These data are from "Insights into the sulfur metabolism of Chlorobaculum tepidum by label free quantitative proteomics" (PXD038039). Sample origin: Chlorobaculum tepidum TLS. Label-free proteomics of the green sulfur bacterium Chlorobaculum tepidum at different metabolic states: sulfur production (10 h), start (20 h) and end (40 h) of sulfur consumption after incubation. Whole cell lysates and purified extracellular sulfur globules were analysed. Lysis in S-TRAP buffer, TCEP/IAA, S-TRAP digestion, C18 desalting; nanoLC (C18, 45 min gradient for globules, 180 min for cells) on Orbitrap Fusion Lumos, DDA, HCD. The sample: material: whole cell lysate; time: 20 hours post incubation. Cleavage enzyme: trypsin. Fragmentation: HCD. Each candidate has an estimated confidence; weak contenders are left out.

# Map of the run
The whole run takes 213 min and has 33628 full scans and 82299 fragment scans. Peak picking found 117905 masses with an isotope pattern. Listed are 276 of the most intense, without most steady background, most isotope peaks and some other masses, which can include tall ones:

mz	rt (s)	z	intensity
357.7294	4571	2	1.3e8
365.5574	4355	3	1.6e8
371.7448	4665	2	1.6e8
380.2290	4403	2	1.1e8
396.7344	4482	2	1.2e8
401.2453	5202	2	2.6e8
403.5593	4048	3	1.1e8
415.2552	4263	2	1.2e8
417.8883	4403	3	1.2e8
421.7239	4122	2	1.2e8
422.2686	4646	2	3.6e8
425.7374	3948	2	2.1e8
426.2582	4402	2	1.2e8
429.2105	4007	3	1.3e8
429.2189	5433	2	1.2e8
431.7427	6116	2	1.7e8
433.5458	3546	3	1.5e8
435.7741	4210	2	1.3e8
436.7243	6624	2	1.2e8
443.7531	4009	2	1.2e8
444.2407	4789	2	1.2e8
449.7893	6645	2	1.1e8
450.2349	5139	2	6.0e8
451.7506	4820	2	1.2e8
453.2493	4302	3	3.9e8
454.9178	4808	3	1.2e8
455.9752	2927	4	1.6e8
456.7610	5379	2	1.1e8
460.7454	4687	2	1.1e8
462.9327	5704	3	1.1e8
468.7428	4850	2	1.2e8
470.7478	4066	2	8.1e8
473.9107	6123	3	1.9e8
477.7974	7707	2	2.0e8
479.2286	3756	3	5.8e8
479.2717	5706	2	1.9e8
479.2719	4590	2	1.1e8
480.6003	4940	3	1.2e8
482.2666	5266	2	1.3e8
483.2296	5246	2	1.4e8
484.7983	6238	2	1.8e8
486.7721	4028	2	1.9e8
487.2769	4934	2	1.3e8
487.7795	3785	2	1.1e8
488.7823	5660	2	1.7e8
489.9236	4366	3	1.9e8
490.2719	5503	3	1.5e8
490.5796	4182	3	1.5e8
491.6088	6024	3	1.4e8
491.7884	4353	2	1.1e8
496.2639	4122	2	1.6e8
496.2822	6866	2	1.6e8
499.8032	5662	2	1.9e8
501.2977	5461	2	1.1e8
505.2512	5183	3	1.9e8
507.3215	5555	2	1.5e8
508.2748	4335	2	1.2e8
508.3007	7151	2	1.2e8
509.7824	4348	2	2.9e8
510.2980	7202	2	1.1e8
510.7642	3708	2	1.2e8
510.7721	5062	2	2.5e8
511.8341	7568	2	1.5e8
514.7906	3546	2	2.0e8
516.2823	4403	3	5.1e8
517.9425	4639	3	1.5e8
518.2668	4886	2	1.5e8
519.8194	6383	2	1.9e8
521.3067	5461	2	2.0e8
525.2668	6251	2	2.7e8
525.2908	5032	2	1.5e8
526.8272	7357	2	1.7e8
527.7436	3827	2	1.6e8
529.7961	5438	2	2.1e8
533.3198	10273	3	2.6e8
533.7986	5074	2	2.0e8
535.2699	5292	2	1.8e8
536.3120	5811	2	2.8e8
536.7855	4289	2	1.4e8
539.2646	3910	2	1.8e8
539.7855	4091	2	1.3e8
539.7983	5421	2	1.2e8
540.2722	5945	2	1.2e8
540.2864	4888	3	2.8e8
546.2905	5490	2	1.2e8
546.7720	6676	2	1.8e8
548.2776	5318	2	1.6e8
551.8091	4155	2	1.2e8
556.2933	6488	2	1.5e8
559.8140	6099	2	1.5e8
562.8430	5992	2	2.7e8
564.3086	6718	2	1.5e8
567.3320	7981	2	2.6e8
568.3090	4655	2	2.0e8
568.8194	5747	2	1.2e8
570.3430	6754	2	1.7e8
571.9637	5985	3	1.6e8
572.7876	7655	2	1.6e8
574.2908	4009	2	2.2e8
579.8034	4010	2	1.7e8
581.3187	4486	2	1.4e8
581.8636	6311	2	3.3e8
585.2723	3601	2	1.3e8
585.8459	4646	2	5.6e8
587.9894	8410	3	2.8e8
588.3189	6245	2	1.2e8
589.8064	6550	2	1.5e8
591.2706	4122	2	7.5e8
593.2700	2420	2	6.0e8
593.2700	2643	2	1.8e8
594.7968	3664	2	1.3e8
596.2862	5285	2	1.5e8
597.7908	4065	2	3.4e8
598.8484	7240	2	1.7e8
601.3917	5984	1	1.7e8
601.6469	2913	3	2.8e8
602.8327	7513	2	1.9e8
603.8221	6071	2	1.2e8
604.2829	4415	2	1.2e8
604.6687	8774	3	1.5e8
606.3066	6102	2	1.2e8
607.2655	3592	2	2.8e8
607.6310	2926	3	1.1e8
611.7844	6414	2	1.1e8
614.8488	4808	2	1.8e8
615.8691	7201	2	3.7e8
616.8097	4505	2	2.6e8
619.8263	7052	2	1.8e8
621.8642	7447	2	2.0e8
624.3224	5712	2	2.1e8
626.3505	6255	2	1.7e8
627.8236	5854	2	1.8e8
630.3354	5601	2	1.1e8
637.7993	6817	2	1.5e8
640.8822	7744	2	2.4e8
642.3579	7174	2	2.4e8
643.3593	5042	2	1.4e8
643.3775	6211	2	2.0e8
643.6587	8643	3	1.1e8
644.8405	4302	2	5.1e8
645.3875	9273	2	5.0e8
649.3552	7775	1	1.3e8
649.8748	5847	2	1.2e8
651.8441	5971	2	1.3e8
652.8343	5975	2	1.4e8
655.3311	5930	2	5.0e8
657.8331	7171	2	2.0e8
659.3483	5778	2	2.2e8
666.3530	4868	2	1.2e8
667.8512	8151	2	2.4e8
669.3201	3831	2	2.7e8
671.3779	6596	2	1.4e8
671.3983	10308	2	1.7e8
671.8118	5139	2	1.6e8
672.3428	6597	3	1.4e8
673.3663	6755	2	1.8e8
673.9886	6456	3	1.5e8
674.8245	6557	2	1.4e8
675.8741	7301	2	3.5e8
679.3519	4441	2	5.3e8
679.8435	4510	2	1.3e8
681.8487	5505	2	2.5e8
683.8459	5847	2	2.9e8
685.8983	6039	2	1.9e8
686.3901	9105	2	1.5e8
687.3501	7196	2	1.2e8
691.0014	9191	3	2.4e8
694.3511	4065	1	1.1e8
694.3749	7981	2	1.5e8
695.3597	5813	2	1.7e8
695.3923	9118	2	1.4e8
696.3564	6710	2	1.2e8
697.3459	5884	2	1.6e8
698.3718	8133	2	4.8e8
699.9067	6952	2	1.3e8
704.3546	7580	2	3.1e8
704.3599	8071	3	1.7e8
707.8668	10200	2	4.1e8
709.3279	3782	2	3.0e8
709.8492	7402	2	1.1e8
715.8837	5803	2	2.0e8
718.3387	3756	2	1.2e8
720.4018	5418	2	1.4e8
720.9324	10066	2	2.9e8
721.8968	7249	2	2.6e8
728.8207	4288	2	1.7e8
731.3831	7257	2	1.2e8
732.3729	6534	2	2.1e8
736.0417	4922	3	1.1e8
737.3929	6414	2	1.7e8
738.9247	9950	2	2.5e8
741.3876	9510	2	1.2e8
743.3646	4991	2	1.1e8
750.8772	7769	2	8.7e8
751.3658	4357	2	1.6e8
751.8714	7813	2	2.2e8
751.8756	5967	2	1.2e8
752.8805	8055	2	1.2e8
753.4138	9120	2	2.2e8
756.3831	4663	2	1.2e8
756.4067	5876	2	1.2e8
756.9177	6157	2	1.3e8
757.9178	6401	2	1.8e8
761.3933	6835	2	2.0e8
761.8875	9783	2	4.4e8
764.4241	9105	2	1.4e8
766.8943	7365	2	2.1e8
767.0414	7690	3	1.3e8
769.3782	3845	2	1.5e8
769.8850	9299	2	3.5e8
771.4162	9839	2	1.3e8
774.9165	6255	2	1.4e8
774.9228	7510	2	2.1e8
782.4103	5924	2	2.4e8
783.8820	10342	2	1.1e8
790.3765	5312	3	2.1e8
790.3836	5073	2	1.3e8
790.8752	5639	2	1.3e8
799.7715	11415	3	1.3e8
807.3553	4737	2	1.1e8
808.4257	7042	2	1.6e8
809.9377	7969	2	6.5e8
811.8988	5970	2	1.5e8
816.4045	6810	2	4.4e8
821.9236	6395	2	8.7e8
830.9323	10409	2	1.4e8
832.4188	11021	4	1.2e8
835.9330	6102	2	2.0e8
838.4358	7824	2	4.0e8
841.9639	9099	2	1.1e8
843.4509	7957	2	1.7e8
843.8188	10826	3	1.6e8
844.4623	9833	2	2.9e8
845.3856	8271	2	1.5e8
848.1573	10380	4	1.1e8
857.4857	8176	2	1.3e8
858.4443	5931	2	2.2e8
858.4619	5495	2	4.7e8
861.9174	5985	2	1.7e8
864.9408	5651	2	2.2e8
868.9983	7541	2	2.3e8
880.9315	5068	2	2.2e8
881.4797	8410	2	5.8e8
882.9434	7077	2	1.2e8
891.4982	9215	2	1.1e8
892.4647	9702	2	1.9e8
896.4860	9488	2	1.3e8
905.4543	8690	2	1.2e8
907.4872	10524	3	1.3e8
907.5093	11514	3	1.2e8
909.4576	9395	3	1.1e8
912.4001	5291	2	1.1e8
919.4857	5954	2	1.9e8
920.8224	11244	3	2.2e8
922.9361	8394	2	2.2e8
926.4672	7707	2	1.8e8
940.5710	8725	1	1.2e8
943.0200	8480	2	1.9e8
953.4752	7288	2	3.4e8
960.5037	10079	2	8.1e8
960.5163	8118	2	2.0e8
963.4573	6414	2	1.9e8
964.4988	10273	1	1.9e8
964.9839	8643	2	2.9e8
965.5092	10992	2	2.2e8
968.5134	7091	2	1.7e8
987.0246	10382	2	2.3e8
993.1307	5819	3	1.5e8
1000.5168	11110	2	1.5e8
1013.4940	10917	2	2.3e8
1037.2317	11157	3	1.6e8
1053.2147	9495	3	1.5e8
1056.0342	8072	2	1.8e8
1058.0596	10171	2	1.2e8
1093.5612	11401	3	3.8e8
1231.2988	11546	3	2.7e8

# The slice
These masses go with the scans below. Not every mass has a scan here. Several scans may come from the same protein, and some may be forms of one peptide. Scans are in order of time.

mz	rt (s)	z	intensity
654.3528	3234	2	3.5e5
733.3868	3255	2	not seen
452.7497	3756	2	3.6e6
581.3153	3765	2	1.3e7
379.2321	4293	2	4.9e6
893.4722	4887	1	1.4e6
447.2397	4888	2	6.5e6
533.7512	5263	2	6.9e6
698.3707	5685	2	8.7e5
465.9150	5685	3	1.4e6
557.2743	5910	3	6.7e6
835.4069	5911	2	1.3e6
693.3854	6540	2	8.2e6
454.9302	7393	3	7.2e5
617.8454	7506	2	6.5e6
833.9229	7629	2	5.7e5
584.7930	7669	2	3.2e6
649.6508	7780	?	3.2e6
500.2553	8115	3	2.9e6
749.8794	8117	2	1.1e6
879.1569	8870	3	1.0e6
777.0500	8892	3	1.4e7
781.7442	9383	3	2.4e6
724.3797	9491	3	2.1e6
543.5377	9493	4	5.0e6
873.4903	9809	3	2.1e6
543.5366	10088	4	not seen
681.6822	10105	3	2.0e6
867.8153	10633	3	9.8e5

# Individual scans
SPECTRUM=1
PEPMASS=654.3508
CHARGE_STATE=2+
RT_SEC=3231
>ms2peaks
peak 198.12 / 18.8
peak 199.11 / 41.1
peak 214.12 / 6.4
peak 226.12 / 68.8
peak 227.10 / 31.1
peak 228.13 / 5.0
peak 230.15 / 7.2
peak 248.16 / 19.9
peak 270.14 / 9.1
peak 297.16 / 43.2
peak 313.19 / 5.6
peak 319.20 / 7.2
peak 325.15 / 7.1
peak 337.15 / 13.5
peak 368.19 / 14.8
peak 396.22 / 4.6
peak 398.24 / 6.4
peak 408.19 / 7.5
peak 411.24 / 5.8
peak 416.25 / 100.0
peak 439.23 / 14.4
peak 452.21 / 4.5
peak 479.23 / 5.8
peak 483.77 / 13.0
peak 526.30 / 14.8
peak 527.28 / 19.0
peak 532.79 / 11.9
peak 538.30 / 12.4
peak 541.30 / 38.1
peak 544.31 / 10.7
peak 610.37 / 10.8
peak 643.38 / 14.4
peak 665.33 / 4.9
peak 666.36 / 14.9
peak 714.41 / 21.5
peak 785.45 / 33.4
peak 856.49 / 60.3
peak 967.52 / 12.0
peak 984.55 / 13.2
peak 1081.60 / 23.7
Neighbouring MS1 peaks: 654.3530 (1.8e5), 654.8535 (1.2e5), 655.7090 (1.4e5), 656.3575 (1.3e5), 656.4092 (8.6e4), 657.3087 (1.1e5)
Best hit: PEPQAAAVQPATK (confidence 99%)
Source protein: DsrE/DsrF-like family protein (CT1007, Q8KDN8)
Peak identities: int(PQ-CO) = 198.12, a2 = 199.11, int(AAA) = 214.12, int(PQ) = 226.12, b2 = 227.10, int(VQ) = 228.13, y2-H2O = 230.15, y2 = 248.16, int(PAT) = 270.14, int(PQA) = 297.16, y6-H2O++ = 313.19, y3 = 319.20, int(PQAA) = 368.19, int(AVQP) = 396.22, y4-H2O = 398.24, y4 = 416.25, int(PQAAA) = 439.23, b4 = 452.21, y10-H2O++ = 483.77, y5-H2O = 526.30, y5-NH3 = 527.28, y11-NH3++ = 532.79, int(PQAAAV) = 538.30, y11++ = 541.30, y5 = 544.31, y6 = 643.38, b7 = 665.33, y7 = 714.41, y8 = 785.45, y9 = 856.49, y10-NH3 = 967.52, y10 = 984.55, y11 = 1081.60

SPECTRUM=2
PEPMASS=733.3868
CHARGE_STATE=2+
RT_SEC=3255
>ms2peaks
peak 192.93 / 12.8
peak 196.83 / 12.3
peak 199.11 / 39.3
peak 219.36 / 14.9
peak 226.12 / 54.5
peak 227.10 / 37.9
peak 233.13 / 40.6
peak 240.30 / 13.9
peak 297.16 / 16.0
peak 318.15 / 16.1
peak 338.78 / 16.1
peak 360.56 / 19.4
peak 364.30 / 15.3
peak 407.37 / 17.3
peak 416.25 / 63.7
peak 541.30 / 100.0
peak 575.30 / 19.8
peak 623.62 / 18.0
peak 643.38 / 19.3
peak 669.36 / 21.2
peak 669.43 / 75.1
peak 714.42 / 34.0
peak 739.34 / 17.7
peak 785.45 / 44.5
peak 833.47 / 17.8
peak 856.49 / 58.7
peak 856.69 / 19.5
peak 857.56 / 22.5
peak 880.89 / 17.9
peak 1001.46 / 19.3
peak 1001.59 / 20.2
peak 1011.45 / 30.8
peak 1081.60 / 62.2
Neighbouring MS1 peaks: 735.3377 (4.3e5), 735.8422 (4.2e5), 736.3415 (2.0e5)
Compared with scan 1, this peptide measures about 158.07 Da heavier. The peaks in common include scan 1's y4, y6, y7, y8, y9, y11 and y11++.
Best hit: ASPEPQAAAVQPATK (confidence 90%)
Source protein: DsrE/DsrF-like family protein (CT1007, Q8KDN8)
Peak identities: int(PQA) = 297.16, y4 = 416.25, y11++ = 541.30, y6 = 643.38, y7 = 714.42, y8 = 785.45, y9 = 856.49, y11 = 1081.60

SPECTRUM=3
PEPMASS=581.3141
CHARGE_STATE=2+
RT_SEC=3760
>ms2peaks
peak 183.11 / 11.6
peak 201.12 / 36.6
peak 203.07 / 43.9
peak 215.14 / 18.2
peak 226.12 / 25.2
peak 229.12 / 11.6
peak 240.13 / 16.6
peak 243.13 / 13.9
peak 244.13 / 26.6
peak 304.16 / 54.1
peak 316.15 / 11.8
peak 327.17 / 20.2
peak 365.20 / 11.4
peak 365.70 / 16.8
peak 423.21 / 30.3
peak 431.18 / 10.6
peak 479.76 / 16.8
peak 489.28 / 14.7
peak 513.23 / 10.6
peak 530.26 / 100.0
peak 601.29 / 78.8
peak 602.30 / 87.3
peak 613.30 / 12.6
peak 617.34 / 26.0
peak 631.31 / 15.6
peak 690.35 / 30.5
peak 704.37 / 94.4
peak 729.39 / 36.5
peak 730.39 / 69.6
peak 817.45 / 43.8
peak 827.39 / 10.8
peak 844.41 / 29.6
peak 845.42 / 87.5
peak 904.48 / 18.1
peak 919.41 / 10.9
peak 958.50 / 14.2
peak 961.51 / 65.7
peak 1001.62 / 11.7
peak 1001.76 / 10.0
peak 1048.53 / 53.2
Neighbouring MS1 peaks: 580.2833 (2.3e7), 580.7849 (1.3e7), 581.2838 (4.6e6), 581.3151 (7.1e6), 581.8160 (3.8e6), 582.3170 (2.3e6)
Best hit: LSGSLSQSNLR (confidence 99%)
Source protein: Uncharacterized protein (CT1482, Q8KCE0)
Peak identities: b2-H2O = 183.11, b2 = 201.12, b3-H2O = 240.13, b4-H2O = 327.17, y4 = 489.28, y5 = 617.34, y6 = 704.37, y7 = 817.45, y8 = 904.48, y9 = 961.51, y10 = 1048.53

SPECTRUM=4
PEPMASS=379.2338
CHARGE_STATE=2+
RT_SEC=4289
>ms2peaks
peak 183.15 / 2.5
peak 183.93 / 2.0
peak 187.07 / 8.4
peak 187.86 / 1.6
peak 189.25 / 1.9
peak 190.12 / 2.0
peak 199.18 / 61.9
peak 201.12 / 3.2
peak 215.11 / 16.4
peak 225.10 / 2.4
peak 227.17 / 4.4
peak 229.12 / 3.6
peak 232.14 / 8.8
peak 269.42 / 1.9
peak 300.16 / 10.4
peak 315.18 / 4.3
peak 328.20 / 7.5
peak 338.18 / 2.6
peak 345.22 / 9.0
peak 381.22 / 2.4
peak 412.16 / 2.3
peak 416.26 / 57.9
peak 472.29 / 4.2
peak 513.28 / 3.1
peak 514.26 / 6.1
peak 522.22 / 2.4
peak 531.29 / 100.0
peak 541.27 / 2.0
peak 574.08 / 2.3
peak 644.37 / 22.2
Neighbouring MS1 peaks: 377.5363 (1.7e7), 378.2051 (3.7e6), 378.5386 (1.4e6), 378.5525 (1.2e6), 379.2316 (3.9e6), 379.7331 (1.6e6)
Best hit: LIDAIGR (confidence 99%)
Source protein: Uncharacterized protein (CT1482, Q8KCE0)
Peak identities: int(DA) = 187.07, a2 = 199.18, int(ID-CO) = 201.12, y2-NH3 = 215.11, b2 = 227.17, int(ID) = 229.12, y2 = 232.14, int(IDA) = 300.16, y3-NH3 = 328.20, y3 = 345.22, y4 = 416.26, y5-H2O = 513.28, y5-NH3 = 514.26, y5 = 531.29, y6 = 644.37

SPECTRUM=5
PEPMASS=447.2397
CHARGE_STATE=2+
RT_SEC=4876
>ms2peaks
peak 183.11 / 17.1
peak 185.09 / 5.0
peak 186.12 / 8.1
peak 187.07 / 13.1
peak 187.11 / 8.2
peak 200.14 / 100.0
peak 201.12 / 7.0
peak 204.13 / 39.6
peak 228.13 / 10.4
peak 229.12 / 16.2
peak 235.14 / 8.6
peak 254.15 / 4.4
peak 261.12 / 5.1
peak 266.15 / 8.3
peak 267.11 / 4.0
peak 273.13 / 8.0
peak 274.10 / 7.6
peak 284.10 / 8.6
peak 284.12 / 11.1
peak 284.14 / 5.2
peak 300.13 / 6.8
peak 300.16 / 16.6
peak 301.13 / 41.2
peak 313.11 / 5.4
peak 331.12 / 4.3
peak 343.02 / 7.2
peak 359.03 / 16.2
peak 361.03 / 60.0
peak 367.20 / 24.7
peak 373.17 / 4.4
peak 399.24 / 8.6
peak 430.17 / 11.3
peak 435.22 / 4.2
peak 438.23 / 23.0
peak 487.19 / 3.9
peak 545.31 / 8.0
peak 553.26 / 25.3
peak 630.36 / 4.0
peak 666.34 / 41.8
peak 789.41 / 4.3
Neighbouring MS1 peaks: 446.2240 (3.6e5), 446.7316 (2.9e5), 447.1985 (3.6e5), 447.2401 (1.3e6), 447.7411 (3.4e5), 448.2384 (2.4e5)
Best hit: NILDAYGK (confidence 99%)
Source protein: Uncharacterized protein (CT1482, Q8KCE0)
Peak identities: y2-H2O = 186.12, int(DA) = 187.07, y2-NH3 = 187.11, a2 = 200.14, int(LD-CO) = 201.12, y2 = 204.13, b2 = 228.13, int(LD) = 229.12, int(LDA) = 300.16, y3 = 367.20, y4 = 438.23, y5 = 553.26, y6 = 666.34

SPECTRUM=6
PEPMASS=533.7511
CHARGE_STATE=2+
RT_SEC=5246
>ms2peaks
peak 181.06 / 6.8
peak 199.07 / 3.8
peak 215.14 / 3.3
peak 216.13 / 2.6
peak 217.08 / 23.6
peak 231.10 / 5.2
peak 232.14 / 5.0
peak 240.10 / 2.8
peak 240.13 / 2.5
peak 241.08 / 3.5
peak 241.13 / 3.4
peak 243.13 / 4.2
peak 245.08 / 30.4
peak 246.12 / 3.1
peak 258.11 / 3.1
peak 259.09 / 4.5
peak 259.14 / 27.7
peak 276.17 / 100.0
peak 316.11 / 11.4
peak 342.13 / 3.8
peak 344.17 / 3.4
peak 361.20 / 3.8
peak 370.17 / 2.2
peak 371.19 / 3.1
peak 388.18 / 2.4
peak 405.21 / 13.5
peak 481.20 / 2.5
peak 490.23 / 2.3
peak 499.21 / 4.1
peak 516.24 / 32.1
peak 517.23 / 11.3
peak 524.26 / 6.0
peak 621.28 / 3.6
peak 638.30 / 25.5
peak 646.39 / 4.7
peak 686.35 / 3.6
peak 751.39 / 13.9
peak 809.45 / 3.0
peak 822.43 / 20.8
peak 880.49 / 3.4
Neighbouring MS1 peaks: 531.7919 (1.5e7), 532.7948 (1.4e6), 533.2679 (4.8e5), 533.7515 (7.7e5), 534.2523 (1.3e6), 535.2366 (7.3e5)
Best hit: DEAINYWR (confidence 99%)
Source protein: Uncharacterized protein (CT2246, Q8KAB7)
Peak identities: a2 = 217.08, b2 = 245.08, b3 = 316.11, y2-NH3 = 344.17, y2 = 361.20, y3 = 524.26, y4-NH3 = 621.28, y4 = 638.30, y5 = 751.39, y6 = 822.43

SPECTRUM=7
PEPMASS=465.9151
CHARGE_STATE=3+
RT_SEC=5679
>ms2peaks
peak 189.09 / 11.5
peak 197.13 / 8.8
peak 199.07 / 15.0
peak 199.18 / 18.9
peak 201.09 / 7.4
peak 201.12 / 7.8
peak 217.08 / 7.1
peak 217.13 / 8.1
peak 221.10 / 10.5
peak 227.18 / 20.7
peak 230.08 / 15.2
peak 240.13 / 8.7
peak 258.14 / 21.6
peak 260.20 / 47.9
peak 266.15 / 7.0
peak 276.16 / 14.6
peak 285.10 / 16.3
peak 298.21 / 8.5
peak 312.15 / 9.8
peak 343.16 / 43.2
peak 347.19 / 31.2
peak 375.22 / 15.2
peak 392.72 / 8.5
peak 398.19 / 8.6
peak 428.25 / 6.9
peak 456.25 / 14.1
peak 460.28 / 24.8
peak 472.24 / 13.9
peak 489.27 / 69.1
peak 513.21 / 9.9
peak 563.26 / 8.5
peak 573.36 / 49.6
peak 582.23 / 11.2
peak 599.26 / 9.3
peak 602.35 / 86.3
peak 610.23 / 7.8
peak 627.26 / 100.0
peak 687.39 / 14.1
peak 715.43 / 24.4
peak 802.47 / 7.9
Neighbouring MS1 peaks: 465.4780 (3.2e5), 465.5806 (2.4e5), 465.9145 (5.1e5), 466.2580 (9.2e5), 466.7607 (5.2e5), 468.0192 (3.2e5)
Best hit: M(ox)HLDNPVILAEK (confidence 99%)
Source protein: Uncharacterized protein (CT1482, Q8KCE0)
Peak identities: b2-CH4SO = 221.10, y2-H2O = 258.14, y2 = 276.16, b2 = 285.10, int(ILA) = 298.21, int(LDN) = 343.16, y3 = 347.19, b3 = 398.19, y4 = 460.28, b4 = 513.21, b5-CH4SO = 563.26, y5 = 573.36, a5 = 599.26, b5-NH3 = 610.23, b5 = 627.26
Probably co-isolated: ESLLNDIK [z=2] - b2 = 217.08, y2 = 260.20, y3 = 375.22, y4 = 489.27, y5 = 602.35, y6 = 715.43, y7 = 802.47

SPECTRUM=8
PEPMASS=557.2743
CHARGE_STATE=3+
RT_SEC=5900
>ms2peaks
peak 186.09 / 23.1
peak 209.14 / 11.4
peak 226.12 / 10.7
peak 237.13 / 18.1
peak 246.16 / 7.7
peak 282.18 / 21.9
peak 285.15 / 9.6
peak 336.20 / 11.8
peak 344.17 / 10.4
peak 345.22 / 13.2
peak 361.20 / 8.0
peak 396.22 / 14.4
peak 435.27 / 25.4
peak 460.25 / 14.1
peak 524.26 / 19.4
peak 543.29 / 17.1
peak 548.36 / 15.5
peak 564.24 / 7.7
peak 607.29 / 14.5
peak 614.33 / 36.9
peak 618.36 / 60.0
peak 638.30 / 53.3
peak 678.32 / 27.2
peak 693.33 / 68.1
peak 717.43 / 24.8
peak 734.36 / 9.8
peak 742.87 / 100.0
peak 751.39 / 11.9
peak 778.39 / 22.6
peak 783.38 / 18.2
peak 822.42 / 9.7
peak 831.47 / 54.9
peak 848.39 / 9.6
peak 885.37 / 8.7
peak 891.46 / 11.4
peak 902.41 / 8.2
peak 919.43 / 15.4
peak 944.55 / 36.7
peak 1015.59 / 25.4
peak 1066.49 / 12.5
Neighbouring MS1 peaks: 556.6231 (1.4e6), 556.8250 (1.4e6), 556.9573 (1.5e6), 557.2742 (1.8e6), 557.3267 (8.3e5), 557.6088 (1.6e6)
Compared with scan 6, the neutral mass is about 603.31 Da heavier. The peaks in common include scan 6's y2, y3, y4, y5 and y6. Moved by the same mass: that scan's b2 to 848.39 (b7 here), b3 to 919.43 (b8 here).
Best hit: NAVYRDEAINYWR (confidence 99%)
Source protein: Uncharacterized protein (CT2246, Q8KAB7)
Peak identities: b2 = 186.09, b3 = 285.15, y2-NH3 = 344.17, y2 = 361.20, y3 = 524.26, int(YRDE) = 564.24, y4 = 638.30, y10++ = 693.33, y5-NH3 = 734.36, y11++ = 742.87, y5 = 751.39, y12++ = 778.39, y6 = 822.42, b7 = 848.39, b8-NH3 = 902.41, b8 = 919.43, y8 = 1066.49
Probably co-isolated: HVVVIGDGNVSMDVAR [z=3] - b2 = 237.13, y2 = 246.16, b3 = 336.20, y3 = 345.22, b4 = 435.27, y4 = 460.25, b5 = 548.36, y6 = 678.32

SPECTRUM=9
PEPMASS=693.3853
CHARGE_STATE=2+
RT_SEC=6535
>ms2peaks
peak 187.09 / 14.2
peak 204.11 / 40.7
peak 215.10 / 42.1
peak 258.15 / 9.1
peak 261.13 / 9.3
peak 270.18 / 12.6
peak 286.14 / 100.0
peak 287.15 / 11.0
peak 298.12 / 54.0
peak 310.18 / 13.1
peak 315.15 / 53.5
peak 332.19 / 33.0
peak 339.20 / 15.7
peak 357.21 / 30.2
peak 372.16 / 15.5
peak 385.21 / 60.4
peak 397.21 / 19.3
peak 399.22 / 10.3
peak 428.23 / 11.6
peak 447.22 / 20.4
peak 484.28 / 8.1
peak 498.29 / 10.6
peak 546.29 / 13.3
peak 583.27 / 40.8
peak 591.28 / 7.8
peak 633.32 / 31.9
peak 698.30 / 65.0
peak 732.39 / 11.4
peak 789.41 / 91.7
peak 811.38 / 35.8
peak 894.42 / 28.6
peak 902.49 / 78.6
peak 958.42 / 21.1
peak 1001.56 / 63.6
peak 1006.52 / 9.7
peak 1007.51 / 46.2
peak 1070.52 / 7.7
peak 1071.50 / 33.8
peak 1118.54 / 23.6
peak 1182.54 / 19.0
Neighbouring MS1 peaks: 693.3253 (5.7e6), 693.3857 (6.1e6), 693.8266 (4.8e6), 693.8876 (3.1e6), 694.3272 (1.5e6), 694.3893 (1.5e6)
Best hit: VDAVVLGVSVDGQK (confidence 99%)
Source protein: thioredoxin-dependent peroxiredoxin (bcp-1, Q8KEM5)
Peak identities: b2 = 215.10, a3 = 258.15, int(AVV) = 270.18, b3 = 286.14, y3 = 332.19, a4 = 357.21, b4 = 385.21, y4 = 447.22, b5 = 484.28, y5 = 546.29, y6 = 633.32, y7 = 732.39, y8 = 789.41, y9 = 902.49, y10 = 1001.56
Probably co-isolated: WQIM(ox)INGESYK [z=2] - y2 = 310.18, b2 = 315.15, y3 = 397.21, b3 = 428.23, y5 = 583.27, y9 = 1070.52

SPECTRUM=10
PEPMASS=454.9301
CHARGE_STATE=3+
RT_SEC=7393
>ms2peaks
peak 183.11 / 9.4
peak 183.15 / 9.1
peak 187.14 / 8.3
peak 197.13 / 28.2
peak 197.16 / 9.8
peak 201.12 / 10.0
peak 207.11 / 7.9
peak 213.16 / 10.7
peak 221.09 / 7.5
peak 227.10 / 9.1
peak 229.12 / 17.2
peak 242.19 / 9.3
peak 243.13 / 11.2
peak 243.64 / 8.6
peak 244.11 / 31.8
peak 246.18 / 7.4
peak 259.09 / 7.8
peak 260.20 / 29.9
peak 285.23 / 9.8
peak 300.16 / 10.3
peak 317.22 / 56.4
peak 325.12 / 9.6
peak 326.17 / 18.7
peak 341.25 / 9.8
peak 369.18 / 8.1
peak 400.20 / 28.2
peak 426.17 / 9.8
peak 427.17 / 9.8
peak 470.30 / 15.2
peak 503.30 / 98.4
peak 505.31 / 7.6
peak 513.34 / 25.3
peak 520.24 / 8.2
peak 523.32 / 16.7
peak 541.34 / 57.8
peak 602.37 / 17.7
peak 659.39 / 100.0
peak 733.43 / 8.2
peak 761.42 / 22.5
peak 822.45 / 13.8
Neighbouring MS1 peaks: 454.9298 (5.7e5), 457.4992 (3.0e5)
Best hit: KIVEAYGVWGLK (confidence 99%)
Source protein: thioredoxin-dependent peroxiredoxin (bcp-1, Q8KEM5)
Peak identities: int(VE-CO) = 201.12, int(IV) = 213.16, int(YG) = 221.09, int(VE) = 229.12, b2 = 242.19, y4-NH3++ = 243.64, int(WG) = 244.11, y2 = 260.20, int(VEA) = 300.16, y3 = 317.22, b3 = 341.25, int(GVWG) = 400.20, b4 = 470.30, y4 = 503.30, a5 = 513.34, b5-H2O = 523.32, b5 = 541.34, y5 = 602.37, y6 = 659.39, a7 = 733.43, b7 = 761.42, y7 = 822.45

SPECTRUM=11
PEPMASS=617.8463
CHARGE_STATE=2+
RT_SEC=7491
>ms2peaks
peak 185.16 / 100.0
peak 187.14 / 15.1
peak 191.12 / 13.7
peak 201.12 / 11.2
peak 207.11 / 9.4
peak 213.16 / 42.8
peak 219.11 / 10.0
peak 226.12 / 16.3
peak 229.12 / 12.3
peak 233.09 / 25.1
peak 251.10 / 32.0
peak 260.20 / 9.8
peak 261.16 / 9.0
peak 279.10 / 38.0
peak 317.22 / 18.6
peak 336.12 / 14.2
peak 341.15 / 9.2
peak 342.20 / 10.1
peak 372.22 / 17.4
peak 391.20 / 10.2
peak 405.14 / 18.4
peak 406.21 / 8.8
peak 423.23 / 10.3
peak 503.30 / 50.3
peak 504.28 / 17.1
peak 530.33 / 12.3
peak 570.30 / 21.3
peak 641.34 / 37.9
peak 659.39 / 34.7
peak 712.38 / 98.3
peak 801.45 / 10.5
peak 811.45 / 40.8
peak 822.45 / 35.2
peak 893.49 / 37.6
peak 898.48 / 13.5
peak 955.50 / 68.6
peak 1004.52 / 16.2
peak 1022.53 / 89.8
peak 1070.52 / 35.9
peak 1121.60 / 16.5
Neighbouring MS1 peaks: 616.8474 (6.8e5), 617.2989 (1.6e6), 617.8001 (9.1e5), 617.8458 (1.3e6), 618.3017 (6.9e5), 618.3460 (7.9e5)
Against scan 10, the neutral mass is about 128.09 Da lighter. The peaks in common include that scan's y2, y3, y4, y6 and y7. Moved by the same mass: scan 10's b3 to 213.16 (b2 here), b4 to 342.20 (b3 here).
Best hit: IVEAYGVWGLK (confidence 99%)
Source protein: thioredoxin-dependent peroxiredoxin (bcp-1, Q8KEM5)
Peak identities: a2 = 185.16, int(VE-CO) = 201.12, b2 = 213.16, int(VE) = 229.12, y2 = 260.20, y3 = 317.22, b3 = 342.20, int(AYGV) = 391.20, y4 = 503.30, y6 = 659.39, y7 = 822.45, y8 = 893.49, y9-H2O = 1004.52, y9 = 1022.53, y10 = 1121.60
Probably co-isolated: YDGSVAAFFTR [z=2] - b2 = 279.10, b3 = 336.12, y3 = 423.23, y4 = 570.30, y5 = 641.34, y6 = 712.38, y7 = 811.45, y8 = 898.48, y9 = 955.50, y10 = 1070.52

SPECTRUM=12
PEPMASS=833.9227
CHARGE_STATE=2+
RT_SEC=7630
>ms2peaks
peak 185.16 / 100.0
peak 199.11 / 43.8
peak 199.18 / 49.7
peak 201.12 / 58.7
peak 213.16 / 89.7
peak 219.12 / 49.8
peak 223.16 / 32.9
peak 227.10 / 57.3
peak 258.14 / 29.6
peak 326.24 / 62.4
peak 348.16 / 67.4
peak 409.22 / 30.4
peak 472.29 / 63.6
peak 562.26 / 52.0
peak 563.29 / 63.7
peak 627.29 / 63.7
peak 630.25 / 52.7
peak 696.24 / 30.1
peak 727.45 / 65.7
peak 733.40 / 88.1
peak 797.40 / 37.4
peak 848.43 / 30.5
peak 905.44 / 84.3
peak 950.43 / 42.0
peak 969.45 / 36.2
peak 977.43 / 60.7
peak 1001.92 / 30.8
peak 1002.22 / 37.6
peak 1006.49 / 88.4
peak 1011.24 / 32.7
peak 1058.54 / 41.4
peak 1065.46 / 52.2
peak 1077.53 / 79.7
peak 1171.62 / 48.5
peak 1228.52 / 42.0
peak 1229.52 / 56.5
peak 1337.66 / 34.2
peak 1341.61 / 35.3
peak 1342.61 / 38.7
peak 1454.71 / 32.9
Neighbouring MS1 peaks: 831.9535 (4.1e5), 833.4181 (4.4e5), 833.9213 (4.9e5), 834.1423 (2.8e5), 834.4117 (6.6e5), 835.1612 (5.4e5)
Best hit: VIILYDSMAVGGSADR (confidence 90%)
Source protein: Uncharacterized protein (CT1482, Q8KCE0)
Peak identities: a2 = 185.16, b2 = 213.16, b3 = 326.24, y6 = 562.26, y10 = 950.43, y11 = 1065.46, y12 = 1228.52, y12 13C = 1229.52, y13 = 1341.61, y13 13C = 1342.61, y14 = 1454.71
Probably co-isolated: VTM(ox)VASGGLGHVYLHTTNPEIATGDGIAM(ox)AYR [z=4] - b2 = 201.12, b3 = 348.16, y3 = 409.22, y5 = 627.29, y7 = 797.40, y9 = 969.45

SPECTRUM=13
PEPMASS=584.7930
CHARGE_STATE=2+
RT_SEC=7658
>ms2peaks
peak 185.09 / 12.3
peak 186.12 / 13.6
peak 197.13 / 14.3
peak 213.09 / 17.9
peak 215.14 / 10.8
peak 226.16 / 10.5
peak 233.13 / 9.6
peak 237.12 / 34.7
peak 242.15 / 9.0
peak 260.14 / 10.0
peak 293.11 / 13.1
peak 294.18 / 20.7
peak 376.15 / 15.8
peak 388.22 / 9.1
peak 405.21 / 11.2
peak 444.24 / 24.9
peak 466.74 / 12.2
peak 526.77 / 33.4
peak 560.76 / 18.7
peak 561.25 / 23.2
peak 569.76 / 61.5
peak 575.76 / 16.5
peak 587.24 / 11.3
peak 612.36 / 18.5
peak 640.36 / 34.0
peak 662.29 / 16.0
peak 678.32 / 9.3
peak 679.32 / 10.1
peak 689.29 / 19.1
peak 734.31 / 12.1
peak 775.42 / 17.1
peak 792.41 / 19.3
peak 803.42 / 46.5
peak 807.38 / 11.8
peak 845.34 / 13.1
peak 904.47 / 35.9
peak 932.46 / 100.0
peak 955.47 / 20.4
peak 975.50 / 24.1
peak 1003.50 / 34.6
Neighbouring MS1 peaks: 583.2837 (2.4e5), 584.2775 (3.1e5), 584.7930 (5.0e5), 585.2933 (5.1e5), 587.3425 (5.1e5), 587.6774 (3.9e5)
Best hit: TWRPVYEAF (confidence 98%)
Source protein: Uncharacterized protein (CT2246, Q8KAB7)
Peak identities: y2 = 237.12, a2 = 260.14, b3 = 444.24, b7++ = 466.74, a5 = 612.36, b5 = 640.36, b6 = 803.42, a7 = 904.47, b7 = 932.46, a8 = 975.50, b8 = 1003.50

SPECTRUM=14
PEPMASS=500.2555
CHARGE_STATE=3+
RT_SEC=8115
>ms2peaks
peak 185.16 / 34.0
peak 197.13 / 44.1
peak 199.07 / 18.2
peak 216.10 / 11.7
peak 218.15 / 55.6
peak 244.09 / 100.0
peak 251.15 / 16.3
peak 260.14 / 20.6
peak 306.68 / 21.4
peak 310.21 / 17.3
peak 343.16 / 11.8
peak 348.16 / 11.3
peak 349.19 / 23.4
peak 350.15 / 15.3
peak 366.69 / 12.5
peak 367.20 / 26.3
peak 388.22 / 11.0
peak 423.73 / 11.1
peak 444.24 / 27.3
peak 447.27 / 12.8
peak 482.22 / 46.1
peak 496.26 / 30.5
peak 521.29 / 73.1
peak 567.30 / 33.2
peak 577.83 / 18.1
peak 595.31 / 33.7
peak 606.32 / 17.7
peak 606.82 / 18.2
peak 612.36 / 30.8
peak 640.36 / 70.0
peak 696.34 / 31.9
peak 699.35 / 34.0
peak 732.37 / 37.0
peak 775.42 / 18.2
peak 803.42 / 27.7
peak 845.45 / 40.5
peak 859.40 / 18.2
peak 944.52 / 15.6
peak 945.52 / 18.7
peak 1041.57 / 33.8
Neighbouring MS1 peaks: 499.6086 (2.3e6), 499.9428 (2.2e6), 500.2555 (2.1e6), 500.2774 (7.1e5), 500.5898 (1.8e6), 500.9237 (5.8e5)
Relative to scan 13, this peptide measures about 330.17 Da heavier. Shared peaks include that scan's b3, b5 and b6. Moved by the same mass: scan 13's y2 to 567.30 (y5 here).
Best hit: TWRPVYEAFMAK (confidence 99%)
Source protein: Uncharacterized protein (CT2246, Q8KAB7)
Peak identities: y2 = 218.15, a2 = 260.14, int(EAF) = 348.16, y3 = 349.19, int(AFM) = 350.15, b3 = 444.24, y4 = 496.26, y5 = 567.30, y10++ = 606.32, y10++ 13C = 606.82, a5 = 612.36, b5 = 640.36, y6 = 696.34, y11++ = 699.35, a6 = 775.42, b6 = 803.42, y7 = 859.40

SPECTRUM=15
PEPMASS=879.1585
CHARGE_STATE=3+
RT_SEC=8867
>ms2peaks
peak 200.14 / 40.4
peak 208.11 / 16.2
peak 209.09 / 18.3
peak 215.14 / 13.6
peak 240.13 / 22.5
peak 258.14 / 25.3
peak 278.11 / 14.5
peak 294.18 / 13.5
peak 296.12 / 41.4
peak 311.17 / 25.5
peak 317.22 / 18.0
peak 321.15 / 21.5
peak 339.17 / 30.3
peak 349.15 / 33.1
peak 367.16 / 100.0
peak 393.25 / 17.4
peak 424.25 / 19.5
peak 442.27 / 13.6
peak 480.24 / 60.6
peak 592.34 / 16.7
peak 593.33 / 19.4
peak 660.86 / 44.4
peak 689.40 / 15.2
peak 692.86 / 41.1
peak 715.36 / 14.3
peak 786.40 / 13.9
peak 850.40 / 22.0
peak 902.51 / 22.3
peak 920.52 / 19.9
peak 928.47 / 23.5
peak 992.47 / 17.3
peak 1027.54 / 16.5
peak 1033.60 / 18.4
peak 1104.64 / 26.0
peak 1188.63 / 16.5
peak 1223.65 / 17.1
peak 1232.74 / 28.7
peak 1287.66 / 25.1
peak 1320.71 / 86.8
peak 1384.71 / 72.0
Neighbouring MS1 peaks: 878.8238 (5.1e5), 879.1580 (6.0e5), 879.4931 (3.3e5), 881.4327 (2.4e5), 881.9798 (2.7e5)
Best hit: QPSALIAGVTIAKPPVVAAAM(ox)AEDGIK isolated at M+1 (confidence 60%)
Source protein: DsrE/DsrF-like family protein (CT1007, Q8KDN8), if the peptide is right
Peak identities: int(AK) = 200.14, b2-H2O = 208.11, b2-NH3 = 209.09, int(TI) = 215.14, int(GVT-H2O) = 240.13, int(GVT) = 258.14, int(PPV) = 294.18, b3-NH3 = 296.12, y3 = 317.22, b4-NH3 = 367.16, int(PPVV) = 393.25, b5-NH3 = 480.24, b6-H2O = 592.34, b6-NH3 = 593.33, y14-CH4SO++ = 660.86, y14++ = 692.86, y7-CH4SO = 715.36, y8-CH4SO = 786.40, y8 = 850.40, b10-H2O = 920.52, y10-CH4SO = 928.47, y10 = 992.47, y11-CH4SO = 1027.54, b11-H2O = 1033.60, b12-H2O = 1104.64, y13-CH4SO = 1223.65, b13-H2O = 1232.74, y13 = 1287.66, y14-CH4SO = 1320.71, y14 = 1384.71

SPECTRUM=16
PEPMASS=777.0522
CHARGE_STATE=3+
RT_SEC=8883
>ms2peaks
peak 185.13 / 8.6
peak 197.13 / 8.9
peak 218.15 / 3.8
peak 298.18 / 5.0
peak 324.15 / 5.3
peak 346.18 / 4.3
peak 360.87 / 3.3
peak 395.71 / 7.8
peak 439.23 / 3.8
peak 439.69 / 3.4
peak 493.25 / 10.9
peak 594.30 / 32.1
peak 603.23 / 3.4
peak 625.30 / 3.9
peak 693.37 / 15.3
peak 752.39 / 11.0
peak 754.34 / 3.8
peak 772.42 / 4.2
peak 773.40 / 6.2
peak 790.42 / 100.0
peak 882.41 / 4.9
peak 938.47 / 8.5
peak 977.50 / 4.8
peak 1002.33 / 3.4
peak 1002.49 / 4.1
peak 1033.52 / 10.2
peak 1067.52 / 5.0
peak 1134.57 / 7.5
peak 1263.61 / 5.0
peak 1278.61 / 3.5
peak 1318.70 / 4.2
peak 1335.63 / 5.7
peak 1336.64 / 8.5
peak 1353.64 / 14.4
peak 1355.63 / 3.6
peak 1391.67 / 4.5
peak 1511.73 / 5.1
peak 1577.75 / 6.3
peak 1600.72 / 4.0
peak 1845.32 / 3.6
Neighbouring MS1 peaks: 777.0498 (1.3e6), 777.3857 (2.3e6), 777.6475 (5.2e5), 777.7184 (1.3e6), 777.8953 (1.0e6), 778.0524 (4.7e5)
Best hit: AIETSLHWQETGWPVTFGNR (confidence 99%)
Source protein: Uncharacterized protein (CT2246, Q8KAB7)
Peak identities: b2 = 185.13, int(PV) = 197.13, int(PVT) = 298.18, int(HW) = 324.15, y3 = 346.18, y7++ = 395.71, int(TSLH) = 439.23, y4 = 493.25, y5 = 594.30, y6 = 693.37, b7 = 752.39, y7-H2O = 772.42, y7-NH3 = 773.40, y7 = 790.42, b8 = 938.47, y9 = 1033.52, y10 = 1134.57, y11 = 1263.61, b11-H2O = 1278.61, b12-H2O = 1335.63, b12-H2O 13C = 1336.64, b12 = 1353.64, y12 = 1391.67, y13 = 1577.75

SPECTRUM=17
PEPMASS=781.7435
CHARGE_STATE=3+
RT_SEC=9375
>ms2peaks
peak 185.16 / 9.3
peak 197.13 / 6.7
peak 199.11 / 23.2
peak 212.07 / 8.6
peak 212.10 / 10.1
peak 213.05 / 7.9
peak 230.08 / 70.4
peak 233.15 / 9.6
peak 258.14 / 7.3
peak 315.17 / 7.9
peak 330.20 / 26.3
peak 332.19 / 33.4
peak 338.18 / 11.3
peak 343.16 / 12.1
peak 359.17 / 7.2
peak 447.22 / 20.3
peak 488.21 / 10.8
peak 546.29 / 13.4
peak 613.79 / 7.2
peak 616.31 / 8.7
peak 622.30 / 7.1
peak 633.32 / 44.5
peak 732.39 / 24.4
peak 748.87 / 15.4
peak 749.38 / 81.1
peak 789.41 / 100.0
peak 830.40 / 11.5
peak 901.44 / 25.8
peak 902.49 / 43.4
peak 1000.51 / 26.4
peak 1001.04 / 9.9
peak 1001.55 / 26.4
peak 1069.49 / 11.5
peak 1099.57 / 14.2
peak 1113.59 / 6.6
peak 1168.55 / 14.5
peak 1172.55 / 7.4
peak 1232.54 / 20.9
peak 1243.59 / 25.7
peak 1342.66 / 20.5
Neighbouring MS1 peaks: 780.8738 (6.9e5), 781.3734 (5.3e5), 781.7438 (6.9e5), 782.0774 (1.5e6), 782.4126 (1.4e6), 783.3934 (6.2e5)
Compared with scan 9, this peptide measures about 957.45 Da heavier. Shared peaks include scan 9's y3, y4, y5, y6, y7, y8, y9 and y10. Moved by the same mass: that scan's b2 to 1172.55 (b10 here), b3 to 1243.59 (b11 here), b4 to 1342.66 (b12 here).
Best hit: DNLPNFEKVDAVVLGVSVDGQK (confidence 99%)
Source protein: thioredoxin-dependent peroxiredoxin (bcp-1, Q8KEM5)
Peak identities: b2-H2O = 212.07, int(PN) = 212.10, b2-NH3 = 213.05, b2 = 230.08, y2-NH3 = 258.14, a3 = 315.17, y3 = 332.19, b3 = 343.16, int(PNF) = 359.17, y4 = 447.22, int(PNFE) = 488.21, y5 = 546.29, b11-NH3++ = 613.79, int(PNFEK) = 616.31, b11++ = 622.30, y6 = 633.32, y7 = 732.39, y8 = 789.41, y9 = 902.49, y19++ = 1001.04, y10 = 1001.55, b10 = 1172.55, b11 = 1243.59, b12 = 1342.66

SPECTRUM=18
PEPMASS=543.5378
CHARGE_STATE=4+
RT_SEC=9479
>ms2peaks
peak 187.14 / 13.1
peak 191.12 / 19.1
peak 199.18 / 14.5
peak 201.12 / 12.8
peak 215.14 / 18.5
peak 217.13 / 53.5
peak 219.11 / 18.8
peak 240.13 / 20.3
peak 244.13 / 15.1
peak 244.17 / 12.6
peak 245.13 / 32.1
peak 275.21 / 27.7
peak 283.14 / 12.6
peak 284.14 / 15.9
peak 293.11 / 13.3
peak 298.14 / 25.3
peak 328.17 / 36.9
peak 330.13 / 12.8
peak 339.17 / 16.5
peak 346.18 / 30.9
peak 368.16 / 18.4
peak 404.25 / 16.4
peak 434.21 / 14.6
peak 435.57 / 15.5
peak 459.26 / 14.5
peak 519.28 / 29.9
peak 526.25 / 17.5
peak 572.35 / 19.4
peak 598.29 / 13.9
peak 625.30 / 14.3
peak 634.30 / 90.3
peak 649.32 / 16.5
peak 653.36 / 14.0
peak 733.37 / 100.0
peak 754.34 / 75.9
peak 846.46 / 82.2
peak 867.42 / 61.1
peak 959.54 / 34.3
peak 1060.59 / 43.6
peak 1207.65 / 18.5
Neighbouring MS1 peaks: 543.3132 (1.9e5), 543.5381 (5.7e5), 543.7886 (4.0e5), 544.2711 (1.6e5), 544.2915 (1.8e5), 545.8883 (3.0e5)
Best hit: FADKYELPFTLLVDDEKK (confidence 99%)
Source protein: thioredoxin-dependent peroxiredoxin (bcp-1, Q8KEM5)
Peak identities: int(TL-CO) = 187.14, a2 = 191.12, int(TL) = 215.14, b2 = 219.11, int(DK) = 244.13, y6+++ = 245.13, y2 = 275.21, int(YE) = 293.11, int(PFT-H2O) = 328.17, int(VDD) = 330.13, int(PFT) = 346.18, y3 = 404.25, b7++ = 434.21, y11+++ = 435.57, int(LPFT) = 459.26, y4 = 519.28, int(PFTLL) = 572.35, b5 = 625.30, y5 = 634.30, y6 = 733.37, b6 = 754.34, y7 = 846.46, b7 = 867.42, y8 = 959.54, y9 = 1060.59, y10 = 1207.65

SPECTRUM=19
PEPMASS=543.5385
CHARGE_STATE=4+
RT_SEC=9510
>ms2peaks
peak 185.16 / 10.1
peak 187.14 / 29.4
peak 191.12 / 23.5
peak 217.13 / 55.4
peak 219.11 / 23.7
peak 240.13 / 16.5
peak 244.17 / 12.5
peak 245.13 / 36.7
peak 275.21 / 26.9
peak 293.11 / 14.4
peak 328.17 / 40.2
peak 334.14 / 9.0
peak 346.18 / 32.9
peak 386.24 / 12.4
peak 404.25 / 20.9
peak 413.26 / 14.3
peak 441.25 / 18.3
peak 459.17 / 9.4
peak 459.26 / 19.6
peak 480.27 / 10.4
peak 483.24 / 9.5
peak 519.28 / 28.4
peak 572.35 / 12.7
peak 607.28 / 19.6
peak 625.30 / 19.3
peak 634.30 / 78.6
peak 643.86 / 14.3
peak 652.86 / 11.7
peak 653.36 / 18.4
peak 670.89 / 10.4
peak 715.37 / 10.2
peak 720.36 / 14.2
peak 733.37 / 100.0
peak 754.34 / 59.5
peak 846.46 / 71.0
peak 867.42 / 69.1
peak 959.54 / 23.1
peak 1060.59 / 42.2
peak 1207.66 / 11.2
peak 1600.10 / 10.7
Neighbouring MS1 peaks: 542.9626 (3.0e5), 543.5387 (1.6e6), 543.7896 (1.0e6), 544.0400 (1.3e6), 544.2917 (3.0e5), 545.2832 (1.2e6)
Same precursor as scan 18. Recurring here: scan 18's y4, y5, y6, y6+++, y7, y8, y9 and y10.
Best hit: FADKYELPFTLLVDDEKK (confidence 99%)
Source protein: thioredoxin-dependent peroxiredoxin (bcp-1, Q8KEM5)
Peak identities: a2 = 191.12, b2 = 219.11, y6+++ = 245.13, y2 = 275.21, int(YE) = 293.11, int(PFT-H2O) = 328.17, b3 = 334.14, int(PFT) = 346.18, y3-H2O = 386.24, y3 = 404.25, int(VDDE) = 459.17, int(LPFT) = 459.26, y8++ = 480.27, y4 = 519.28, int(PFTLL) = 572.35, b5-H2O = 607.28, b5 = 625.30, y5 = 634.30, y11-H2O++ = 643.86, y11++ = 652.86, y11++ 13C = 653.36, y6-H2O = 715.37, y6 = 733.37, b6 = 754.34, y7 = 846.46, b7 = 867.42, y8 = 959.54, y9 = 1060.59, y10 = 1207.66

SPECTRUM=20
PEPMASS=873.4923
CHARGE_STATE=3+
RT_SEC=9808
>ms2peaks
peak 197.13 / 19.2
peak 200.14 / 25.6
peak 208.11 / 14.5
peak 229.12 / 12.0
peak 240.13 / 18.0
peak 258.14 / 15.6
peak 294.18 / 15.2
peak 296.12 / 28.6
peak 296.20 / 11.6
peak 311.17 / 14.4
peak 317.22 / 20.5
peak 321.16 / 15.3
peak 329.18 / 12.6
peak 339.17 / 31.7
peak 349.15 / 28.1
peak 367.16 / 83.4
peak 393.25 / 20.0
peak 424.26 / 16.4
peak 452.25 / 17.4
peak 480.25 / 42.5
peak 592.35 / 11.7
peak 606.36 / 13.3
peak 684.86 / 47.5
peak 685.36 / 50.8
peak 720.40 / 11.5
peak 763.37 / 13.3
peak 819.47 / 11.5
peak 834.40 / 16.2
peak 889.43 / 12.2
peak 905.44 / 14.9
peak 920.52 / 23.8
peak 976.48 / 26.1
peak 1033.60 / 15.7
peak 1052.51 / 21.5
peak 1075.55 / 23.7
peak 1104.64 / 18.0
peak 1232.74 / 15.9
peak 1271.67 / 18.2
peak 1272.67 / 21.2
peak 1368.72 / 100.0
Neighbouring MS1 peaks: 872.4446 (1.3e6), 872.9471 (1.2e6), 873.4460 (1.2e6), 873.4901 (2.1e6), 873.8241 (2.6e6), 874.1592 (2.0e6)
Best hit: QPSALIAGVTIAKPPVVAAAMAEDGIK (confidence 90%)
Source protein: DsrE/DsrF-like family protein (CT1007, Q8KDN8)
Peak identities: int(PV) = 197.13, int(AK) = 200.14, b2-H2O = 208.11, int(GVT-H2O) = 240.13, int(GVT) = 258.14, int(PPV) = 294.18, b3-NH3 = 296.12, int(PVV) = 296.20, y3 = 317.22, int(AGVT) = 329.18, b4-NH3 = 367.16, int(PPVV) = 393.25, b5-NH3 = 480.25, b6-H2O = 592.35, y14++ = 684.86, y14++ 13C = 685.36, b8-H2O = 720.40, y7 = 763.37, b9-H2O = 819.47, y8 = 834.40, y9 = 905.44, b10-H2O = 920.52, y10 = 976.48, b11-H2O = 1033.60, y11 = 1075.55, b12-H2O = 1104.64, b13-H2O = 1232.74, y13 = 1271.67, y13 13C = 1272.67, y14 = 1368.72

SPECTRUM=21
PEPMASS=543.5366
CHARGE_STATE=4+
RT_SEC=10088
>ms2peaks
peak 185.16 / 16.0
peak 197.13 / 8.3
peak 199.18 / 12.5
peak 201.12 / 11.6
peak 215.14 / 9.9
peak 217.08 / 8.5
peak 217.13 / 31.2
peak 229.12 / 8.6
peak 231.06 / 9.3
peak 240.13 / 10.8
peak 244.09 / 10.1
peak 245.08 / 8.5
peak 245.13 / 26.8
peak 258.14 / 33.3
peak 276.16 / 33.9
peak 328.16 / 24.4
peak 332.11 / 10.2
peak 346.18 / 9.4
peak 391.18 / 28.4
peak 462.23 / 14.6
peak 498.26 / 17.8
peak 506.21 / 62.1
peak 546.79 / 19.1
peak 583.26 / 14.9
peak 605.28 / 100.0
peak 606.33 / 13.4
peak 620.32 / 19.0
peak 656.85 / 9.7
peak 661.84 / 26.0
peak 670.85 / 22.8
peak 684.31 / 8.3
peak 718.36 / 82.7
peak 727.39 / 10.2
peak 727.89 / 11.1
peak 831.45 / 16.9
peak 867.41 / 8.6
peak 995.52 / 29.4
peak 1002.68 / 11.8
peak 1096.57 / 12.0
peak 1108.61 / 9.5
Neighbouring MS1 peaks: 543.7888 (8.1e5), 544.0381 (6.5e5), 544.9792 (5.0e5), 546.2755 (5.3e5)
Best hit: KFADKYELPFTLLVDDEK (confidence 99%)
Source protein: thioredoxin-dependent peroxiredoxin (bcp-1, Q8KEM5)
Peak identities: int(TL-H2O) = 197.13, int(TL) = 215.14, int(DE-CO) = 217.08, int(PF-CO) = 217.13, int(DD) = 231.06, int(DE) = 245.08, int(PF) = 245.13, y2-H2O = 258.14, y2 = 276.16, int(PFT-H2O) = 328.16, int(PFT) = 346.18, y3 = 391.18, b4 = 462.23, b8++ = 498.26, y4 = 506.21, b9++ = 546.79, y5 = 605.28, b10++ = 620.32, b11-H2O++ = 661.84, b11++ = 670.85, y6 = 718.36, b12++ = 727.39, b12++ 13C = 727.89, y7 = 831.45, b8 = 995.52

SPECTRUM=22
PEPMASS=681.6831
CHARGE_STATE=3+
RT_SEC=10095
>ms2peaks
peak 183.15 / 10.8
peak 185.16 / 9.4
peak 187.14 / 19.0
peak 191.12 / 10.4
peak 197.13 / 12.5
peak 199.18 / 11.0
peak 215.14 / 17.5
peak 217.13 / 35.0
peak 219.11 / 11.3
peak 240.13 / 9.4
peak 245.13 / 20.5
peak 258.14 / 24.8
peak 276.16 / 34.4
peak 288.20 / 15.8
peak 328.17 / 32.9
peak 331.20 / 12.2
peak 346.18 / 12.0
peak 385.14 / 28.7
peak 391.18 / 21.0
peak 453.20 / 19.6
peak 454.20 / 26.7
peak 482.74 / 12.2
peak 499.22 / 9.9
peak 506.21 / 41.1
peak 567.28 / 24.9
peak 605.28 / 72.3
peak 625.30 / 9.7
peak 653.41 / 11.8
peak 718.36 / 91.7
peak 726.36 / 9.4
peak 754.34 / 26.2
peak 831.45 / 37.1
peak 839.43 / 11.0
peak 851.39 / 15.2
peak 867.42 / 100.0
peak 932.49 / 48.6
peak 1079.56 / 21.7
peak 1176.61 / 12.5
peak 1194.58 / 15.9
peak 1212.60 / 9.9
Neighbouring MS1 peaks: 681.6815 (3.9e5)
Against scan 21, the neutral mass is about 128.09 Da lighter. Shared peaks include that scan's y2, y3, y4, y5, y6 and y7. Moved by the same mass, divided by the ion's charge: scan 21's b8 to 867.42 (b7 here), b9++ to 482.74 (b8++ here).
Best hit: FADKYELPFTLLVDDEK (confidence 99%)
Source protein: thioredoxin-dependent peroxiredoxin (bcp-1, Q8KEM5)
Peak identities: int(TL-CO) = 187.14, a2 = 191.12, int(TL-H2O) = 197.13, int(TL) = 215.14, int(PF-CO) = 217.13, b2 = 219.11, int(PF) = 245.13, y2-H2O = 258.14, y2 = 276.16, int(PFT-H2O) = 328.17, int(PFT) = 346.18, y3 = 391.18, b8++ = 482.74, y4 = 506.21, y5 = 605.28, b5 = 625.30, y6 = 718.36, b6 = 754.34, y7 = 831.45, a7 = 839.43, b7 = 867.42, y8 = 932.49, y9 = 1079.56, y10 = 1176.61, b10-H2O = 1194.58, b10 = 1212.60

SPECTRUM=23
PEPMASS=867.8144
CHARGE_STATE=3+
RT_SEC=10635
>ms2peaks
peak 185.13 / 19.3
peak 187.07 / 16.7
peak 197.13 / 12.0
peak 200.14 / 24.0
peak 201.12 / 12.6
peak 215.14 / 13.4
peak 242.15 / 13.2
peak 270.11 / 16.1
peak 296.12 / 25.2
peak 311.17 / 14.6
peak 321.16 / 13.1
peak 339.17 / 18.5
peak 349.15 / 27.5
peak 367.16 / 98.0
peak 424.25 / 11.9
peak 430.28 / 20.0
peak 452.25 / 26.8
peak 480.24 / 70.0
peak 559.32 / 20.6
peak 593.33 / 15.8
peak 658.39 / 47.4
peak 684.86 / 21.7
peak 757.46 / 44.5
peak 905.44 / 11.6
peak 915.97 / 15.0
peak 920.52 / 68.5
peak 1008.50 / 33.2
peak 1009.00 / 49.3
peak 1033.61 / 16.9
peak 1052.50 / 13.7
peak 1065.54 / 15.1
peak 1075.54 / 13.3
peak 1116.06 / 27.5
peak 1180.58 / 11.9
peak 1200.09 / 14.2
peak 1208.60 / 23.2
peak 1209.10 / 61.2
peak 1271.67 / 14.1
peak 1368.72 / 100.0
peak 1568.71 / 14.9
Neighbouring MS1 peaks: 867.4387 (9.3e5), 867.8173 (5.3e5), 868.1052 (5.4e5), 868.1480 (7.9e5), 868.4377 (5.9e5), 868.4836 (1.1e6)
Compared with scan 20, the neutral mass is about 17.03 Da lighter. The peaks in common include that scan's y9, y11, y13, y14 and y14++.
Best hit: (pyro)-QPSALIAGVTIAKPPVVAAAMAEDGIK (confidence 90%)
Source protein: DsrE/DsrF-like family protein (CT1007, Q8KDN8)
Peak identities: int(IAG) = 242.15, b3 = 296.12, a4 = 339.17, b4-H2O = 349.15, b4 = 367.16, a5 = 452.25, b5 = 480.24, b6 = 593.33, y14++ = 684.86, y9 = 905.44, y11 = 1075.54, y13 = 1271.67, y14 = 1368.72

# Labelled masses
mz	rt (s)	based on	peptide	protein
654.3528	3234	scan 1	PEPQAAAVQPATK	DsrE/DsrF-like family protein (Q8KDN8)
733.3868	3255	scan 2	ASPEPQAAAVQPATK	DsrE/DsrF-like family protein (Q8KDN8)
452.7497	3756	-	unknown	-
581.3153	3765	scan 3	LSGSLSQSNLR	Uncharacterized protein (Q8KCE0)
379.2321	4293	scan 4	LIDAIGR	Uncharacterized protein (Q8KCE0)
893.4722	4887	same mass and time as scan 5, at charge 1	NILDAYGK	Uncharacterized protein (Q8KCE0)
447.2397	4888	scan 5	NILDAYGK	Uncharacterized protein (Q8KCE0)
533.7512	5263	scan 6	DEAINYWR	Uncharacterized protein (Q8KAB7)
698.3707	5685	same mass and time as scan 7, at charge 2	M(ox)HLDNPVILAEK	Uncharacterized protein (Q8KCE0)
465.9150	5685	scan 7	M(ox)HLDNPVILAEK	Uncharacterized protein (Q8KCE0)
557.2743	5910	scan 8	NAVYRDEAINYWR	Uncharacterized protein (Q8KAB7)
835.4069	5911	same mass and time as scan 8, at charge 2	NAVYRDEAINYWR	Uncharacterized protein (Q8KAB7)
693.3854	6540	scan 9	VDAVVLGVSVDGQK	bcp-1
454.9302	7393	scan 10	KIVEAYGVWGLK	bcp-1
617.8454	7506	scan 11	IVEAYGVWGLK	bcp-1
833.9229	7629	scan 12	VIILYDSMAVGGSADR	Uncharacterized protein (Q8KCE0)
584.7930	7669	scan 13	TWRPVYEAF	Uncharacterized protein (Q8KAB7)
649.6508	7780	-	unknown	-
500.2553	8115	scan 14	TWRPVYEAFMAK	Uncharacterized protein (Q8KAB7)
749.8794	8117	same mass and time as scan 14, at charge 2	TWRPVYEAFMAK	Uncharacterized protein (Q8KAB7)
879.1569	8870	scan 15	QPSALIAGVTIAKPPVVAAAM(ox)AEDGIK isolated at M+1 (uncertain)	DsrE/DsrF-like family protein (Q8KDN8), if the peptide is right
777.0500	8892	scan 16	AIETSLHWQETGWPVTFGNR	Uncharacterized protein (Q8KAB7)
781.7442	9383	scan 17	DNLPNFEKVDAVVLGVSVDGQK	bcp-1
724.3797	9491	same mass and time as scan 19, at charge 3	FADKYELPFTLLVDDEKK	bcp-1
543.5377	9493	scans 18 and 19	FADKYELPFTLLVDDEKK	bcp-1
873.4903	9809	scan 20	QPSALIAGVTIAKPPVVAAAMAEDGIK	DsrE/DsrF-like family protein (Q8KDN8)
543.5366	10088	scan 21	KFADKYELPFTLLVDDEK	bcp-1
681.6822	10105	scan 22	FADKYELPFTLLVDDEK	bcp-1
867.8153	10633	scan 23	(pyro)-QPSALIAGVTIAKPPVVAAAMAEDGIK	DsrE/DsrF-like family protein (Q8KDN8)

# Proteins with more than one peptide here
- Scans 1, 2, 20 and 23: 3 peptides of DsrE/DsrF-like family protein (CT1007, Q8KDN8). These scans cover residues 28-42 and 128-154 of its 158 residues. Scan 15 may belong here too.
- Scans 3, 4, 5, 7 and 12: 5 peptides of Uncharacterized protein (CT1482, Q8KCE0). These scans cover residues 11-33, 77-87, 118-129 and 148-155 of its 157 residues.
- Scans 6, 8, 13, 14 and 16: 5 peptides of Uncharacterized protein (CT2246, Q8KAB7). These scans cover residues 12-31, 47-59 and 107-118 of its 120 residues.
- Scans 9, 10, 11, 17, 18, 19, 21 and 22: 7 peptides of thioredoxin-dependent peroxiredoxin (bcp-1, Q8KEM5). These scans cover residues 55-76 and 80-109 of its 156 residues.